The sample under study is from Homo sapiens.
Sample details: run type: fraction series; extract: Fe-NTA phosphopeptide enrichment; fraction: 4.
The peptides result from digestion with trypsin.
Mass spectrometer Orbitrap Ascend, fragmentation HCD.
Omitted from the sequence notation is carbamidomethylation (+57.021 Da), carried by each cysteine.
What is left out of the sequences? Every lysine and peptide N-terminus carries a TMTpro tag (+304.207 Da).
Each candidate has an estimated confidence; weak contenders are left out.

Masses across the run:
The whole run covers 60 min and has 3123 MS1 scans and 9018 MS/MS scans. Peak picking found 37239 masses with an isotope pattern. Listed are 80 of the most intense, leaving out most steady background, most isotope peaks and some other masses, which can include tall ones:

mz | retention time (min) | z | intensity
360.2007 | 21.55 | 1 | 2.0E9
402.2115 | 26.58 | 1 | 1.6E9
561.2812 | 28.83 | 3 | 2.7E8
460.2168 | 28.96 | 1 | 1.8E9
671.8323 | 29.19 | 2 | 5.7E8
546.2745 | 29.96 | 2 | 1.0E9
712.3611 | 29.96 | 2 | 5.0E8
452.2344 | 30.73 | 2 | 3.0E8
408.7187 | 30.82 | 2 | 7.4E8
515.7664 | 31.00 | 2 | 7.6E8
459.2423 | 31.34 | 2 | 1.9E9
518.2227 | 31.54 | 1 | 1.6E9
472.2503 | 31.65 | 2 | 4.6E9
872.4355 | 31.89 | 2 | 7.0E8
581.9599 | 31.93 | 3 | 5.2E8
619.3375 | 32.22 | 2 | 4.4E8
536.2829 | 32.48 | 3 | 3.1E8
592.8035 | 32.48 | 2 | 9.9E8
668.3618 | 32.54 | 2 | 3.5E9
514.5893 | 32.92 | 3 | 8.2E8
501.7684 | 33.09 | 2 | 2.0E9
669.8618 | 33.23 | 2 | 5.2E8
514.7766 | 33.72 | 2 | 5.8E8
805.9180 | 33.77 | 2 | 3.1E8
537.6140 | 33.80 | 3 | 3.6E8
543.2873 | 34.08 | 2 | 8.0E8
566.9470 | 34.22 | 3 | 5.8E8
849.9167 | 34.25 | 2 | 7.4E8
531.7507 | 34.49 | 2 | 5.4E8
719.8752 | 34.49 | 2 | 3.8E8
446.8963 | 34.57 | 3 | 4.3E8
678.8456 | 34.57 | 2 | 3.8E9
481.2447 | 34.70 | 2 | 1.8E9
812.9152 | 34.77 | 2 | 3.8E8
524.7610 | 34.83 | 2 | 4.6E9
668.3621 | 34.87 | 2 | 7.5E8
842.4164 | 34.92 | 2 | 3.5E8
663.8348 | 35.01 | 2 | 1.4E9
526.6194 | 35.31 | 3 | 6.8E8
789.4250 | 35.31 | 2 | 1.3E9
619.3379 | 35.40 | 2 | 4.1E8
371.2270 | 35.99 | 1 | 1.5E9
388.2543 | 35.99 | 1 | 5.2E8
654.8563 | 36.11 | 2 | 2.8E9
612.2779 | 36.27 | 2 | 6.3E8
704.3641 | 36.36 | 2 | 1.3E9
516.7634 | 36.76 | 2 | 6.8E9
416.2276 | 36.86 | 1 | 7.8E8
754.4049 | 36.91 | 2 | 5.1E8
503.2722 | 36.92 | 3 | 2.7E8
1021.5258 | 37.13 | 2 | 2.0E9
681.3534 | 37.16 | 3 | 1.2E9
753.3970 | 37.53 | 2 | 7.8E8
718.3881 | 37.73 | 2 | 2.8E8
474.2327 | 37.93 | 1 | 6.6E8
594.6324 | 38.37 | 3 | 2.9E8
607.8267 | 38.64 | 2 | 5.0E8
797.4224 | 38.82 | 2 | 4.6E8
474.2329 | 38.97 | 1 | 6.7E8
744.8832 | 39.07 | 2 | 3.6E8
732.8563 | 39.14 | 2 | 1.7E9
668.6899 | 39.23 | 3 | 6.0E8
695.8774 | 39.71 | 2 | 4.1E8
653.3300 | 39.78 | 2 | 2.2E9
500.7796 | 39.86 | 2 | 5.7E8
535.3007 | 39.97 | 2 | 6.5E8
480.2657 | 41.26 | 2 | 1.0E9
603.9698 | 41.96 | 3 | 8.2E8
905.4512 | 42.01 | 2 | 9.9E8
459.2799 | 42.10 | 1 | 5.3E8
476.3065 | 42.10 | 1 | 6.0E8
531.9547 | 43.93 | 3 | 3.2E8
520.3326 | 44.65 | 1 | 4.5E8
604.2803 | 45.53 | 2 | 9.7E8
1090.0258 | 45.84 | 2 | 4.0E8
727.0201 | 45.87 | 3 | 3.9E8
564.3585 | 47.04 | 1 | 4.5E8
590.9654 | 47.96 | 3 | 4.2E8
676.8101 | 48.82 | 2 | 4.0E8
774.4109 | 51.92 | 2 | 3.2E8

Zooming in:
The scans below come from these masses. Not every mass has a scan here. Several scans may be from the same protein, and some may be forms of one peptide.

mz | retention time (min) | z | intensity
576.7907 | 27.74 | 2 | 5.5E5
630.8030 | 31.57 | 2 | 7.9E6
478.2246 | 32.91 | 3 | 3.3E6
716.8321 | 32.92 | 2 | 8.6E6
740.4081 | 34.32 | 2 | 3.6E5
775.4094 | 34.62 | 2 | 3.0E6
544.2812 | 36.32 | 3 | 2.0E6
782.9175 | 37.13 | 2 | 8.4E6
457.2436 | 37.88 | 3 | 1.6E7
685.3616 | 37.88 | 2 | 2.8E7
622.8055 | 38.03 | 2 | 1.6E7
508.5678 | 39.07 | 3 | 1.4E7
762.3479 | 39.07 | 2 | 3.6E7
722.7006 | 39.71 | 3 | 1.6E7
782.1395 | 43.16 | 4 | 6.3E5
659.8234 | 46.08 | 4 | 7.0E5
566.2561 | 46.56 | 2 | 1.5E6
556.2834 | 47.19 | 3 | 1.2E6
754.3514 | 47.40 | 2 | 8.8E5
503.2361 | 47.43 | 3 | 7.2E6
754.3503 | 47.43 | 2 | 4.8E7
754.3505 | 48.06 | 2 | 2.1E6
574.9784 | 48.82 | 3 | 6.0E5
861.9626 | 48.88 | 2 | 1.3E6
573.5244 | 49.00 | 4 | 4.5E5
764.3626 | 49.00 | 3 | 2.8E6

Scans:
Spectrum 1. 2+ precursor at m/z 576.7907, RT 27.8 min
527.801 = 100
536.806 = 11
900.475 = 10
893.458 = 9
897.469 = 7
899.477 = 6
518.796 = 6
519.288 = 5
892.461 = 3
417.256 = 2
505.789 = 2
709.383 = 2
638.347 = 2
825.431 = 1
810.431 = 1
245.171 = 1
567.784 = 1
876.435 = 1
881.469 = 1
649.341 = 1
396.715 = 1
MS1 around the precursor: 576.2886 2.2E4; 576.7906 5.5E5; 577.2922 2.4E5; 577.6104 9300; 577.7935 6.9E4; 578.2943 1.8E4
Peak identities: -
Sequences that fit: unidentified

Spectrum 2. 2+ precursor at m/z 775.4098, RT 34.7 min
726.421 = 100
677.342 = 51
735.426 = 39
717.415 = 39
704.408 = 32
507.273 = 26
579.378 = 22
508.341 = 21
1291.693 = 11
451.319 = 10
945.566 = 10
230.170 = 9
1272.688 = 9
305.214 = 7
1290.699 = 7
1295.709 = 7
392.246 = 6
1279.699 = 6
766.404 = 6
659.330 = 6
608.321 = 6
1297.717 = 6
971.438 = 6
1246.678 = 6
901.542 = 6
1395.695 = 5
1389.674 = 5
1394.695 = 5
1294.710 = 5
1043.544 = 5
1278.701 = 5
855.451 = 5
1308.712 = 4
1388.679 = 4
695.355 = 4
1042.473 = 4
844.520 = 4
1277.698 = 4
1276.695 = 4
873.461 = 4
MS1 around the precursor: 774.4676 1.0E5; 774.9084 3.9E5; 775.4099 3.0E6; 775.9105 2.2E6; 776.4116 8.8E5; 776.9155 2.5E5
Peak identities: 726.421 precursor-H3PO4++; 677.342 b_4-H3PO4; 507.273 b_2; 579.378 y_3; 508.341 y_2; 451.319 y_1; 945.566 y_7-H3PO4; 305.214 whole tag; 392.246 b_1; 766.404 precursor-H2O++; 608.321 b_3; 971.438 b_6; 1043.544 y_7; 1042.473 b_7; 844.520 y_6-H3PO4; 873.461 b_6-H3PO4
Sequences that fit:
#1 SDTS[Phospho]PVAGK (confidence 0.99)
From: Synaptotagmin-like protein 5 (SYTL5, Q8TDW5)

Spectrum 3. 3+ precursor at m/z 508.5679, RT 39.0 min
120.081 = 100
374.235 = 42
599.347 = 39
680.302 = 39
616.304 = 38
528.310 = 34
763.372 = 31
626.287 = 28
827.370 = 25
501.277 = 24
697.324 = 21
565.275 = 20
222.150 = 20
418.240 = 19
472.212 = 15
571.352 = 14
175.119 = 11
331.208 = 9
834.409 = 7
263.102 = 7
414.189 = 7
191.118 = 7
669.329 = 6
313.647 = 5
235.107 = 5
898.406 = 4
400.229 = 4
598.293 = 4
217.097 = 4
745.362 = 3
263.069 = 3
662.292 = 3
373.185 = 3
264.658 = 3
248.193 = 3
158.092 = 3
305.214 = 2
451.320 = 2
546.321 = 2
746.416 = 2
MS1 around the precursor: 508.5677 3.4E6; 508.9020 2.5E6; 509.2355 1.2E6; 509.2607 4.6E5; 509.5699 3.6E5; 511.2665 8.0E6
Peak identities: 120.081 immonium F; 599.347 b_4-H3PO4; 680.302 y_6; 616.304 y_6-CH4SO; 528.310 b_3-H3PO4; 763.372 y_7-CH4SO; 626.287 b_3; 827.370 y_7; 501.277 y_5-CH4SO; 697.324 b_4; 565.275 y_5; 418.240 y_4; 472.212 b_1; 175.119 y_1; 331.208 y_3; 834.409 y_8-CH4SO; 263.102 internal FD; 414.189 y_7++; 669.329 a_4; 235.107 internal FD-CO; 898.406 y_8; 400.229 y_4-H2O; 598.293 a_3; 263.069 internal DM[Oxidation]; 662.292 y_6-H2O; 373.185 internal PGAF; 158.092 y_1-NH3; 305.214 whole tag; 746.416 b_5-H3PO4
Sequences that fit:
#1 S[Phospho]PGAFDM[Oxidation]SGVR (confidence 0.99)
From: Epsin-1 (EPN1, Q9Y6I3)

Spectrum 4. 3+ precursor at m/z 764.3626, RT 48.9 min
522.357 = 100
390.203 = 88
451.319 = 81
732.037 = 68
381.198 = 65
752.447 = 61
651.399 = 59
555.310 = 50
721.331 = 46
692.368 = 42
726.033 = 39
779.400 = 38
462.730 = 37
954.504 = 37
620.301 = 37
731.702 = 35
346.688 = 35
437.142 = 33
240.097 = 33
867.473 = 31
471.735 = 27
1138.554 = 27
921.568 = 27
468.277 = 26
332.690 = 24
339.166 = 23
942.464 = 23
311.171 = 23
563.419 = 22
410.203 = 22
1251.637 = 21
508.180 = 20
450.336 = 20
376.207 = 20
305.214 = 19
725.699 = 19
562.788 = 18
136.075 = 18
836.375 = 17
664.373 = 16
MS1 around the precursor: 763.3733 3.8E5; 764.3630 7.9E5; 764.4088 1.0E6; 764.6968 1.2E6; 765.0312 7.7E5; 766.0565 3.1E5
Peak identities: 522.357 y_2; 390.203 b_4++; 451.319 y_1; 732.037 precursor-H3PO4+++ isotope; 381.198 b_4-H2O++; 752.447 y_4; 651.399 y_3; 555.310 b_2; 721.331 b_10-H3PO4++; 692.368 b_3; 779.400 b_4; 462.730 b_5-H2O++; 954.504 y_6; 620.301 b_8-H3PO4++; 731.702 precursor-H3PO4+++; 346.688 b_3++; 867.473 y_5; 471.735 b_5++; 1138.554 y_8-H3PO4; 468.277 b_1; 942.464 b_5; 1251.637 y_9-H3PO4; 305.214 whole tag; 562.788 b_7-H3PO4++; 136.075 immonium Y; 836.375 b_12-H3PO4++; 664.373 a_3
Sequences that fit:
#1 YSHSYLS[Phospho]DSDTEAK (confidence 0.99)
From: Unconventional myosin-XVIIIa (MYO18A, Q92614)

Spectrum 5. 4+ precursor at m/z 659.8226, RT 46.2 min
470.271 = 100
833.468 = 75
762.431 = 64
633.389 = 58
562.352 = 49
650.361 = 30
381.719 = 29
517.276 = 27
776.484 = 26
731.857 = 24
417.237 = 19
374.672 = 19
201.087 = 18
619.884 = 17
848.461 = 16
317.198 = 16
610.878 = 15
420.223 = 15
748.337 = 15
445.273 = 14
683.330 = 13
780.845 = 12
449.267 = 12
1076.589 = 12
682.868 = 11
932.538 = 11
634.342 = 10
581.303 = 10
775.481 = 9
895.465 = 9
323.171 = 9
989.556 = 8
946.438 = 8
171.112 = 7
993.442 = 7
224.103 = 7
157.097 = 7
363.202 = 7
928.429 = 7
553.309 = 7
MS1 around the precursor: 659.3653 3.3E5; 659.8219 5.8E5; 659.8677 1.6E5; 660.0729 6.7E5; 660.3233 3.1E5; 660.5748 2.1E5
Peak identities: 470.271 y_4; 833.468 b_6; 762.431 b_5; 633.389 b_4; 562.352 b_3; 650.361 y_6-H3PO4; 731.857 y_14-H3PO4++; 374.672 y_6++; 201.087 internal AE; 848.461 y_8-H3PO4; 748.337 y_6; 683.330 y_13-H3PO4++; 780.845 y_14++; 449.267 b_2; 1076.589 b_9; 932.538 b_7; 989.556 b_8; 946.438 y_8; 171.112 internal AV; 993.442 y_19-H2O++; 157.097 internal VG; 363.202 internal PPPA; 928.429 y_8-H2O; 553.309 y_5-H3PO4
Sequences that fit:
#1 GSLAEAVGSPPPAAT[Phospho]PTPT[Phospho]PPTR (confidence 0.98)
From: Epsin-1 (EPN1, Q9Y6I3)

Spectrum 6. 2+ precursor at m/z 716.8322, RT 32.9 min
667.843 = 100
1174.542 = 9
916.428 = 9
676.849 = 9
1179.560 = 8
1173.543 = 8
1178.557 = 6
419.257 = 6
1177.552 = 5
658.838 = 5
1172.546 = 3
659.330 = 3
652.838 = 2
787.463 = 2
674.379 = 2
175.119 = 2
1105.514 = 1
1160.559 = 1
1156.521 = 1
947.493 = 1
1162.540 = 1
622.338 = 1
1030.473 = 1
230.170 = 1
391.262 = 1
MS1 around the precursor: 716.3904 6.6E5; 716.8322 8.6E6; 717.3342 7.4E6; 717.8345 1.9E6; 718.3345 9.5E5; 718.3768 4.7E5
Peak identities: 667.843 precursor-H3PO4++; 916.428 y_9-H3PO4; 419.257 b_1; 787.463 b_5; 674.379 b_4; 175.119 y_1; 1160.559 b_9-H3PO4; 947.493 b_6; 391.262 a_1
Sequences that fit:
#1 NPSALCS[Phospho]GSR (confidence 0.50)
#2 NPSALCSGS[Phospho]R (confidence 0.50)
These differ only in where the modification sits.
From: Isoform 3 of Protein tweety homolog 1 (TTYH1, Q9H313-3)

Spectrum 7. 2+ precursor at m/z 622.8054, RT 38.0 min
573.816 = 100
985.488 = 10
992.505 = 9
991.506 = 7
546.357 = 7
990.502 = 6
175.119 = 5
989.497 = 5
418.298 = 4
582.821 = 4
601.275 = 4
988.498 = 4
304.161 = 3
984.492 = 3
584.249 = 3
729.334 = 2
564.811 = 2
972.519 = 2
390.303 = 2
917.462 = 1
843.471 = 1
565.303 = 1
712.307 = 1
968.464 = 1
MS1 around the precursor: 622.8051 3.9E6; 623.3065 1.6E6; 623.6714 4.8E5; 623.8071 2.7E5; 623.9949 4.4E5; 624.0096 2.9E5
Peak identities: 573.816 precursor-H3PO4++; 546.357 b_2; 175.119 y_1; 418.298 b_1; 601.275 y_5-H3PO4; 304.161 y_2; 729.334 y_6-H3PO4; 972.519 b_6-H3PO4; 390.303 a_1; 843.471 b_5-H3PO4
Sequences that fit:
#1 IQPMS[Phospho]ER (confidence 0.98)
From: Prickle-like protein 2 (PRICKLE2, Q7Z3G6)

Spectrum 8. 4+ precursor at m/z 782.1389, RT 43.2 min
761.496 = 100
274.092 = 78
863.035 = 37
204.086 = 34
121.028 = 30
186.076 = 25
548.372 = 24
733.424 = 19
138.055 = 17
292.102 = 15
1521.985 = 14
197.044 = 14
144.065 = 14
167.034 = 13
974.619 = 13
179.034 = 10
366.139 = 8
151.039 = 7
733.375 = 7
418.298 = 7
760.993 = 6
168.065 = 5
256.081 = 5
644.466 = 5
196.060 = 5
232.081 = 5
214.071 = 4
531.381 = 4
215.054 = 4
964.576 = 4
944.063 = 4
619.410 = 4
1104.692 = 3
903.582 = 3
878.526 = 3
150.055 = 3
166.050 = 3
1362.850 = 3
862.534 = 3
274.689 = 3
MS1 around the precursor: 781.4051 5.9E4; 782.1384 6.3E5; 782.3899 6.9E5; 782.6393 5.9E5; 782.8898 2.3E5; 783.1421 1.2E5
Peak identities: 761.496 Y0++; 274.092 oxonium NeuAc-H2O; 863.035 Y1++; 204.086 oxonium HexNAc; 186.076 oxonium HexNAc-H2O; 548.372 y_2; 138.055 oxonium HexNAc fragment; 292.102 oxonium NeuAc; 1521.985 Y0; 144.065 oxonium HexNAc fragment; 974.619 b_7; 366.139 oxonium HexHexNAc; 418.298 b_1; 168.065 oxonium HexNAc-2H2O; 644.466 b_3; 531.381 b_2; 619.410 y_3; 1104.692 y_8; 903.582 b_6; 878.526 y_6; 274.689 y_2++
Sequences that fit:
#1 ILLTSAAPK, carrying O-linked sugar of composition HexNAc2Hex2NeuAc3 (+1603.551 Da) at an undetermined site (confidence 0.90)
From: Syndecan-2 (SDC2, P34741)

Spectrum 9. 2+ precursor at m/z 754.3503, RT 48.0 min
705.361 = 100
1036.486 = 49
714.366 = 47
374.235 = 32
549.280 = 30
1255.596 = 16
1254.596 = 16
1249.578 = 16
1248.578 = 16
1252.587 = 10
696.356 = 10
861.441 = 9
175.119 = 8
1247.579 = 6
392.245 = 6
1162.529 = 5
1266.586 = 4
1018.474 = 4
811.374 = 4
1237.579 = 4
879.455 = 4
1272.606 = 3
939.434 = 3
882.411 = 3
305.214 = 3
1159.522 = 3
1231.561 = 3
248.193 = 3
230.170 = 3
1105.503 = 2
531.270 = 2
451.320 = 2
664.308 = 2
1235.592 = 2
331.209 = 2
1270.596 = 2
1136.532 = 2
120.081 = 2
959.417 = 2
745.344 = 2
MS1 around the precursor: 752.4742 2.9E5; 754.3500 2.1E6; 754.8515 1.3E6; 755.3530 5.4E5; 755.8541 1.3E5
Compared with scan 3, the neutral mass is about 16.00 Da lighter. Shared peaks include that scan's y_1 and y_3. Moved by the same mass: scan 3's y_5 to 549.280, y_6 to 664.308, y_7 to 811.374, y_8 to 882.411.
Peak identities: 705.361 precursor-H3PO4++; 1036.486 y_10; 549.280 y_5; 861.441 b_6-H3PO4; 175.119 y_1; 1018.474 y_10-H2O; 811.374 y_7; 939.434 y_9; 882.411 y_8; 305.214 whole tag; 531.270 y_5-H2O; 664.308 y_6; 1235.592 b_10-H3PO4; 331.209 y_3; 1136.532 b_9-H3PO4; 120.081 immonium F; 959.417 b_6; 745.344 precursor-H2O++
Sequences that fit:
#1 S[Phospho]PGAFDMSGVR (confidence 0.99)
From: Epsin-1 (EPN1, Q9Y6I3)

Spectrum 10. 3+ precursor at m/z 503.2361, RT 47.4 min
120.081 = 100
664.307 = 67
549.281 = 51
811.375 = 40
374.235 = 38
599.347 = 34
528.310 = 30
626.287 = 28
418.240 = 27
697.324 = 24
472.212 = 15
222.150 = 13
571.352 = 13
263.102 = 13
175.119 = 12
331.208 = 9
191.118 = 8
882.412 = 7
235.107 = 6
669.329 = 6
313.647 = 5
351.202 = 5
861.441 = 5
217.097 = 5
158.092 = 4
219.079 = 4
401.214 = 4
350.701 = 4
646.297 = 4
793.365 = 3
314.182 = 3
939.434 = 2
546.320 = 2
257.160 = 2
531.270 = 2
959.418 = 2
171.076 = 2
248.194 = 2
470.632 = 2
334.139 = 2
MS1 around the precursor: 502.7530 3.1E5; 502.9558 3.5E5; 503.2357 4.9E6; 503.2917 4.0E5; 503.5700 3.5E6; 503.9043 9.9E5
Same neutral mass as scan 9, in a different charge state. Recurring here: that scan's b_6, y_1, y_3, y_5, y_6, y_7, y_8 and y_9.
Peak identities: 120.081 immonium F; 664.307 y_6; 549.281 y_5; 811.375 y_7; 599.347 b_4-H3PO4; 528.310 b_3-H3PO4; 626.287 b_3; 418.240 y_4; 697.324 b_4; 472.212 b_1; 263.102 internal FD; 175.119 y_1; 331.208 y_3; 882.412 y_8; 235.107 internal FD-CO; 669.329 a_4; 861.441 b_6-H3PO4; 158.092 y_1-NH3; 219.079 internal MS; 401.214 y_4-NH3; 646.297 y_6-H2O; 793.365 y_7-H2O; 314.182 y_3-NH3; 939.434 y_9; 257.160 y_2-NH3; 531.270 y_5-H2O; 959.418 b_6; 334.139 internal AFD
Sequences that fit:
#1 S[Phospho]PGAFDMSGVR (confidence 0.99)
From: Epsin-1 (EPN1, Q9Y6I3)

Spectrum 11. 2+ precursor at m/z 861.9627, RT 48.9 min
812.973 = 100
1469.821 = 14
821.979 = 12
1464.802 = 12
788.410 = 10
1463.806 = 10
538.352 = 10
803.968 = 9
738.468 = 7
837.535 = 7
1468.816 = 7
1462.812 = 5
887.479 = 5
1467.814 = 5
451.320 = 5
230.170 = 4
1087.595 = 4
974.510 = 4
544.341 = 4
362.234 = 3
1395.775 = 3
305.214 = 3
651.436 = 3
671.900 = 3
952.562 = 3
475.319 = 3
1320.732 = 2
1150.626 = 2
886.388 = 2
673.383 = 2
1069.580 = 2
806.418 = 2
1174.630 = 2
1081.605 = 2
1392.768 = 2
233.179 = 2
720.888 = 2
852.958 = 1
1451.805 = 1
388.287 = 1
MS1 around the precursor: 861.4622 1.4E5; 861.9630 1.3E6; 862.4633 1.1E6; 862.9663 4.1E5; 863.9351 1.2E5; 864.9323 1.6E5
Peak identities: 812.973 precursor-H3PO4++; 788.410 b_5-H3PO4; 538.352 y_2; 738.468 y_4; 837.535 y_5; 887.479 b_6-H3PO4; 451.320 y_1; 1087.595 b_8-H3PO4; 974.510 b_7-H3PO4; 544.341 b_3-H3PO4; 362.234 b_1; 305.214 whole tag; 651.436 y_3; 952.562 y_6; 475.319 b_2; 1150.626 y_8-H3PO4; 886.388 b_5; 673.383 b_4-H3PO4; 1174.630 b_9-H3PO4; 1081.605 y_7; 852.958 precursor-H2O++
Sequences that fit:
#1 GLS[Phospho]EDVSISK (confidence 0.99)
From: 116 kDa U5 small nuclear ribonucleoprotein component (EFTUD2, Q15029)

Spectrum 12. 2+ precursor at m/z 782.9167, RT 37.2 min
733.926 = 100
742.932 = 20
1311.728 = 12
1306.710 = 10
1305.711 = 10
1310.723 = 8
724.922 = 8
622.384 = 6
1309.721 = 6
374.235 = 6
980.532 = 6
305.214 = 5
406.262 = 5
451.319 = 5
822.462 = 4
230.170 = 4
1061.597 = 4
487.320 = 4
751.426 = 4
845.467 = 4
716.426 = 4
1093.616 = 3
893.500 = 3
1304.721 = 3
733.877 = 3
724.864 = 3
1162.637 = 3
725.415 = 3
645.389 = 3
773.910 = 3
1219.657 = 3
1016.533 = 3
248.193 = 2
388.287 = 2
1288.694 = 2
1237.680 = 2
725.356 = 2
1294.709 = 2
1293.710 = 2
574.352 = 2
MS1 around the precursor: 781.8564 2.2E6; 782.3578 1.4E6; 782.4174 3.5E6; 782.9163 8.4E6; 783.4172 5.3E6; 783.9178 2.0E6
Peak identities: 733.926 precursor-H3PO4++; 622.384 y_3; 980.532 y_7; 305.214 whole tag; 451.319 y_1; 822.462 y_5; 487.320 b_2-H3PO4; 751.426 y_4; 845.467 b_6-H3PO4; 716.426 b_5-H3PO4; 1093.616 y_8; 893.500 y_6; 645.389 b_4-H3PO4; 773.910 precursor-H2O++; 1016.533 b_8-H3PO4; 725.356 b_4-H2O; 574.352 b_3-H3PO4
Sequences that fit:
#1 S[Phospho]ISAAEGNK (confidence 0.99)
From: Rho GTPase-activating protein 42 (ARHGAP42, A6NI28)

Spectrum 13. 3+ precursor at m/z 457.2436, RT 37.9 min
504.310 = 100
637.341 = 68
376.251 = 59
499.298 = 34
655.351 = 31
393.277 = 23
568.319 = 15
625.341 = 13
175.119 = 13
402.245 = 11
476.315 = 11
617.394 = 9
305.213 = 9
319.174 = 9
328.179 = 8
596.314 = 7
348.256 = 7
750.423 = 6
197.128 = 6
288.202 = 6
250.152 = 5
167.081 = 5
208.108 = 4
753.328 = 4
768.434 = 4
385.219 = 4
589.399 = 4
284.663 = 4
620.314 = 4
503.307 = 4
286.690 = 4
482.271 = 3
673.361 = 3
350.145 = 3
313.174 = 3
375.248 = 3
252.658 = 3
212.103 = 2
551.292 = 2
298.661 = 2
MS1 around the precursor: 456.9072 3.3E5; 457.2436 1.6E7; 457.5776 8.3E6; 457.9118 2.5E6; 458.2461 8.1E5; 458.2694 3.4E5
Peak identities: 504.310 b_2; 376.251 b_1; 499.298 y_4; 655.351 y_6-H3PO4; 568.319 y_5-H3PO4; 175.119 y_1; 402.245 y_3; 476.315 a_2; 617.394 b_3; 305.213 whole tag; 328.179 y_6-H3PO4++; 348.256 a_1; 288.202 y_2; 250.152 y_4++; 753.328 y_6; 768.434 y_7-H3PO4; 385.219 y_3-NH3; 589.399 a_3; 284.663 y_5-H3PO4++; 482.271 y_4-NH3; 212.103 internal PN
Sequences that fit:
#1 AQISS[Phospho]PNLR (confidence 0.99)
From: SH3 and PX domain-containing protein 2A (SH3PXD2A, Q5TCZ1)

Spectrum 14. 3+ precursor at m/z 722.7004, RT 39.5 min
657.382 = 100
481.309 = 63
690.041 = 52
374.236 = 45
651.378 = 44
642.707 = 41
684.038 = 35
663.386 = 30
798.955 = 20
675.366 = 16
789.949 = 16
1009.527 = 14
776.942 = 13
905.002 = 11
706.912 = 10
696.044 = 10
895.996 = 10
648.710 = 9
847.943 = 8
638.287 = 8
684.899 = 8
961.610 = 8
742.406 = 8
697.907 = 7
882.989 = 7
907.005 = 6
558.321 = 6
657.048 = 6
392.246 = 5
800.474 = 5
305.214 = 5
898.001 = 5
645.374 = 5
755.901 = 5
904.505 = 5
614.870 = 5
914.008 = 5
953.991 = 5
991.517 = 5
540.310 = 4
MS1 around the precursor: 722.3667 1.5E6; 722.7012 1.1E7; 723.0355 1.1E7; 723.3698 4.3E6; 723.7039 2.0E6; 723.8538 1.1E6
Peak identities: 481.309 y_6++; 690.041 precursor-H3PO4+++; 798.955 y_13-H3PO4++; 706.912 y_11-H3PO4++; 847.943 y_13++; 638.287 b_3-H2O; 961.610 y_6; 742.406 b_5-H3PO4; 558.321 b_3-H3PO4; 305.214 whole tag; 755.901 y_11++; 614.870 y_9-H3PO4++
Sequences that fit:
#1 S[Phospho]PSPSPTS[Phospho]PGSLRK (confidence 0.70)
#2 S[Phospho]PSPSPT[Phospho]SPGSLRK (confidence 0.15)
#3 none of these (confidence 0.15)
These differ only in where the modification sits.
From: Serine/threonine-protein kinase DCLK1 (DCLK1, O15075)

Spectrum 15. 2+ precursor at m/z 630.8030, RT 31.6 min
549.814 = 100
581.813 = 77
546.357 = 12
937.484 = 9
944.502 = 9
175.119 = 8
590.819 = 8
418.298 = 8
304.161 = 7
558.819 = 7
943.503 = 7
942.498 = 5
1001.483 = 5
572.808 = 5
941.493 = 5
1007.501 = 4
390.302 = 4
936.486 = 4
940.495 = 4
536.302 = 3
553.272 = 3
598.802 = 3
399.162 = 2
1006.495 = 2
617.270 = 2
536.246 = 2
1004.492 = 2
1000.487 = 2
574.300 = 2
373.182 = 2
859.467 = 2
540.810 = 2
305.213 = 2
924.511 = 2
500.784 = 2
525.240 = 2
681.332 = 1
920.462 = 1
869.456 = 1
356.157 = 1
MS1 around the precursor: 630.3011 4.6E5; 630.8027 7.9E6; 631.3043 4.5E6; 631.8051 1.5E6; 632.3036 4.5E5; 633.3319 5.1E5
Compared with scan 7, this peptide measures about 16.00 Da heavier. Recurring here: that scan's b_1, b_2, y_1 and y_2.
Peak identities: 581.813 precursor-H3PO4++; 546.357 b_2; 175.119 y_1; 418.298 b_1; 304.161 y_2; 390.302 a_1; 598.802 precursor-CH4SO++; 617.270 y_5-H3PO4; 373.182 y_3-H3PO4; 859.467 b_5-H3PO4; 305.213 whole tag
Sequences that fit:
#1 IQPM[Oxidation]S[Phospho]ER (confidence 0.99)
From: Prickle-like protein 2 (PRICKLE2, Q7Z3G6)

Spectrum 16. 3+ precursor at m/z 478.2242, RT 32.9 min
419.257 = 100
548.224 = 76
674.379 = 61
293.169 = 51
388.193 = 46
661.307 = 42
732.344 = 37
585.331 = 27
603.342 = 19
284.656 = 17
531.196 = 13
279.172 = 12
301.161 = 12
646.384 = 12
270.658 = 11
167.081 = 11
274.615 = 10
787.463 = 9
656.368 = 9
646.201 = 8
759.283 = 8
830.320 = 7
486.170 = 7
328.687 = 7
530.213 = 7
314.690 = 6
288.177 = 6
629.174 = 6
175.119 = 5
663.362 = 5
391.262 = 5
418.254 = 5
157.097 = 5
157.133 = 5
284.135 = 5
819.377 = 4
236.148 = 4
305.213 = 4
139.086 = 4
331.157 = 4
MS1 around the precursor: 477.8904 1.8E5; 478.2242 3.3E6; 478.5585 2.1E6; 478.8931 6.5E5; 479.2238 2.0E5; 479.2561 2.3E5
Peak identities: 419.257 b_1; 548.224 y_5-H3PO4; 674.379 b_4; 388.193 y_4-H3PO4; 661.307 y_6-H3PO4; 732.344 y_7-H3PO4; 585.331 b_3-H2O; 603.342 b_3; 301.161 y_3-H3PO4; 646.384 a_4; 274.615 y_5-H3PO4++; 787.463 b_5; 656.368 b_4-H2O; 646.201 y_5; 759.283 y_6; 830.320 y_7; 486.170 y_4; 629.174 y_5-NH3; 175.119 y_1; 391.262 a_1; 819.377 y_8-H3PO4; 305.213 whole tag; 331.157 y_6-H3PO4++
Sequences that fit:
#1 NPSALCSGS[Phospho]R (confidence 0.90)
#2 NPSALCS[Phospho]GSR (confidence 0.05)
These differ only in where the modification sits.
From: Isoform 3 of Protein tweety homolog 1 (TTYH1, Q9H313-3)

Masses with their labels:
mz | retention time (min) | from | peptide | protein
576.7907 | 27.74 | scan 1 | unknown | -
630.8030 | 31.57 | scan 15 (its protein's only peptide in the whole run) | IQPM[Oxidation]S[Phospho]ER | PRICKLE2 (rests on one peptide)
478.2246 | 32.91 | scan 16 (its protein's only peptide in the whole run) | NPSALCSGS[Phospho]R (site uncertain) | TTYH1 (rests on one peptide)
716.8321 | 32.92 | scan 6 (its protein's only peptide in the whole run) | NPSALCS[Phospho]GSR (site uncertain) | TTYH1 (rests on one peptide)
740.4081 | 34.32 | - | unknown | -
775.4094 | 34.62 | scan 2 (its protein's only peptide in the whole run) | SDTS[Phospho]PVAGK | SYTL5 (rests on one peptide)
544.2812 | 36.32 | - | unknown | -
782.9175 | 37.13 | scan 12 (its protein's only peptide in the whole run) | S[Phospho]ISAAEGNK | ARHGAP42 (rests on one peptide)
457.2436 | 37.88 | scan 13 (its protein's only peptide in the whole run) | AQISS[Phospho]PNLR | SH3PXD2A (rests on one peptide)
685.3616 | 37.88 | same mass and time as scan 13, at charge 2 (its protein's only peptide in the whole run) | AQISS[Phospho]PNLR | SH3PXD2A (rests on one peptide)
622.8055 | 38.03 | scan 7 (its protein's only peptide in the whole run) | IQPMS[Phospho]ER | PRICKLE2 (rests on one peptide)
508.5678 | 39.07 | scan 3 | S[Phospho]PGAFDM[Oxidation]SGVR | EPN1
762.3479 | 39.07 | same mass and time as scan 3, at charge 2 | S[Phospho]PGAFDM[Oxidation]SGVR | EPN1
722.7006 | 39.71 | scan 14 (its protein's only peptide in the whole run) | S[Phospho]PSPSPTS[Phospho]PGSLRK (site uncertain) | DCLK1 (rests on one peptide)
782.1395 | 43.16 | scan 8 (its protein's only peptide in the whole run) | ILLTSAAPK, carrying O-linked sugar of composition HexNAc2Hex2NeuAc3 (+1603.551 Da) at an undetermined site | SDC2 (rests on one peptide)
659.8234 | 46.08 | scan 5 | GSLAEAVGSPPPAAT[Phospho]PTPT[Phospho]PPTR | EPN1
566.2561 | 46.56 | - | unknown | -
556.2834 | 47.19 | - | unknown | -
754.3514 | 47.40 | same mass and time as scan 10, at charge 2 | S[Phospho]PGAFDMSGVR | EPN1
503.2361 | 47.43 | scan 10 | S[Phospho]PGAFDMSGVR | EPN1
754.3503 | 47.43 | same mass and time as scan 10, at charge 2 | S[Phospho]PGAFDMSGVR | EPN1
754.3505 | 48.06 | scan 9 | S[Phospho]PGAFDMSGVR | EPN1
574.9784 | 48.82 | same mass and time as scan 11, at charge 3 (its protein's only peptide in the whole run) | GLS[Phospho]EDVSISK | EFTUD2 (rests on one peptide)
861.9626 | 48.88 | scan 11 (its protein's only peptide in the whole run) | GLS[Phospho]EDVSISK | EFTUD2 (rests on one peptide)
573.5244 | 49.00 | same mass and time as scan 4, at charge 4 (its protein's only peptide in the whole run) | YSHSYLS[Phospho]DSDTEAK | MYO18A (rests on one peptide)
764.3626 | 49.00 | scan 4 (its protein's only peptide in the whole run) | YSHSYLS[Phospho]DSDTEAK | MYO18A (rests on one peptide)

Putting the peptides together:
- Scans 3, 5, 9 and 10: 2 peptides of Epsin-1 (EPN1, Q9Y6I3). These scans cover residues 435-468 of its 576 residues.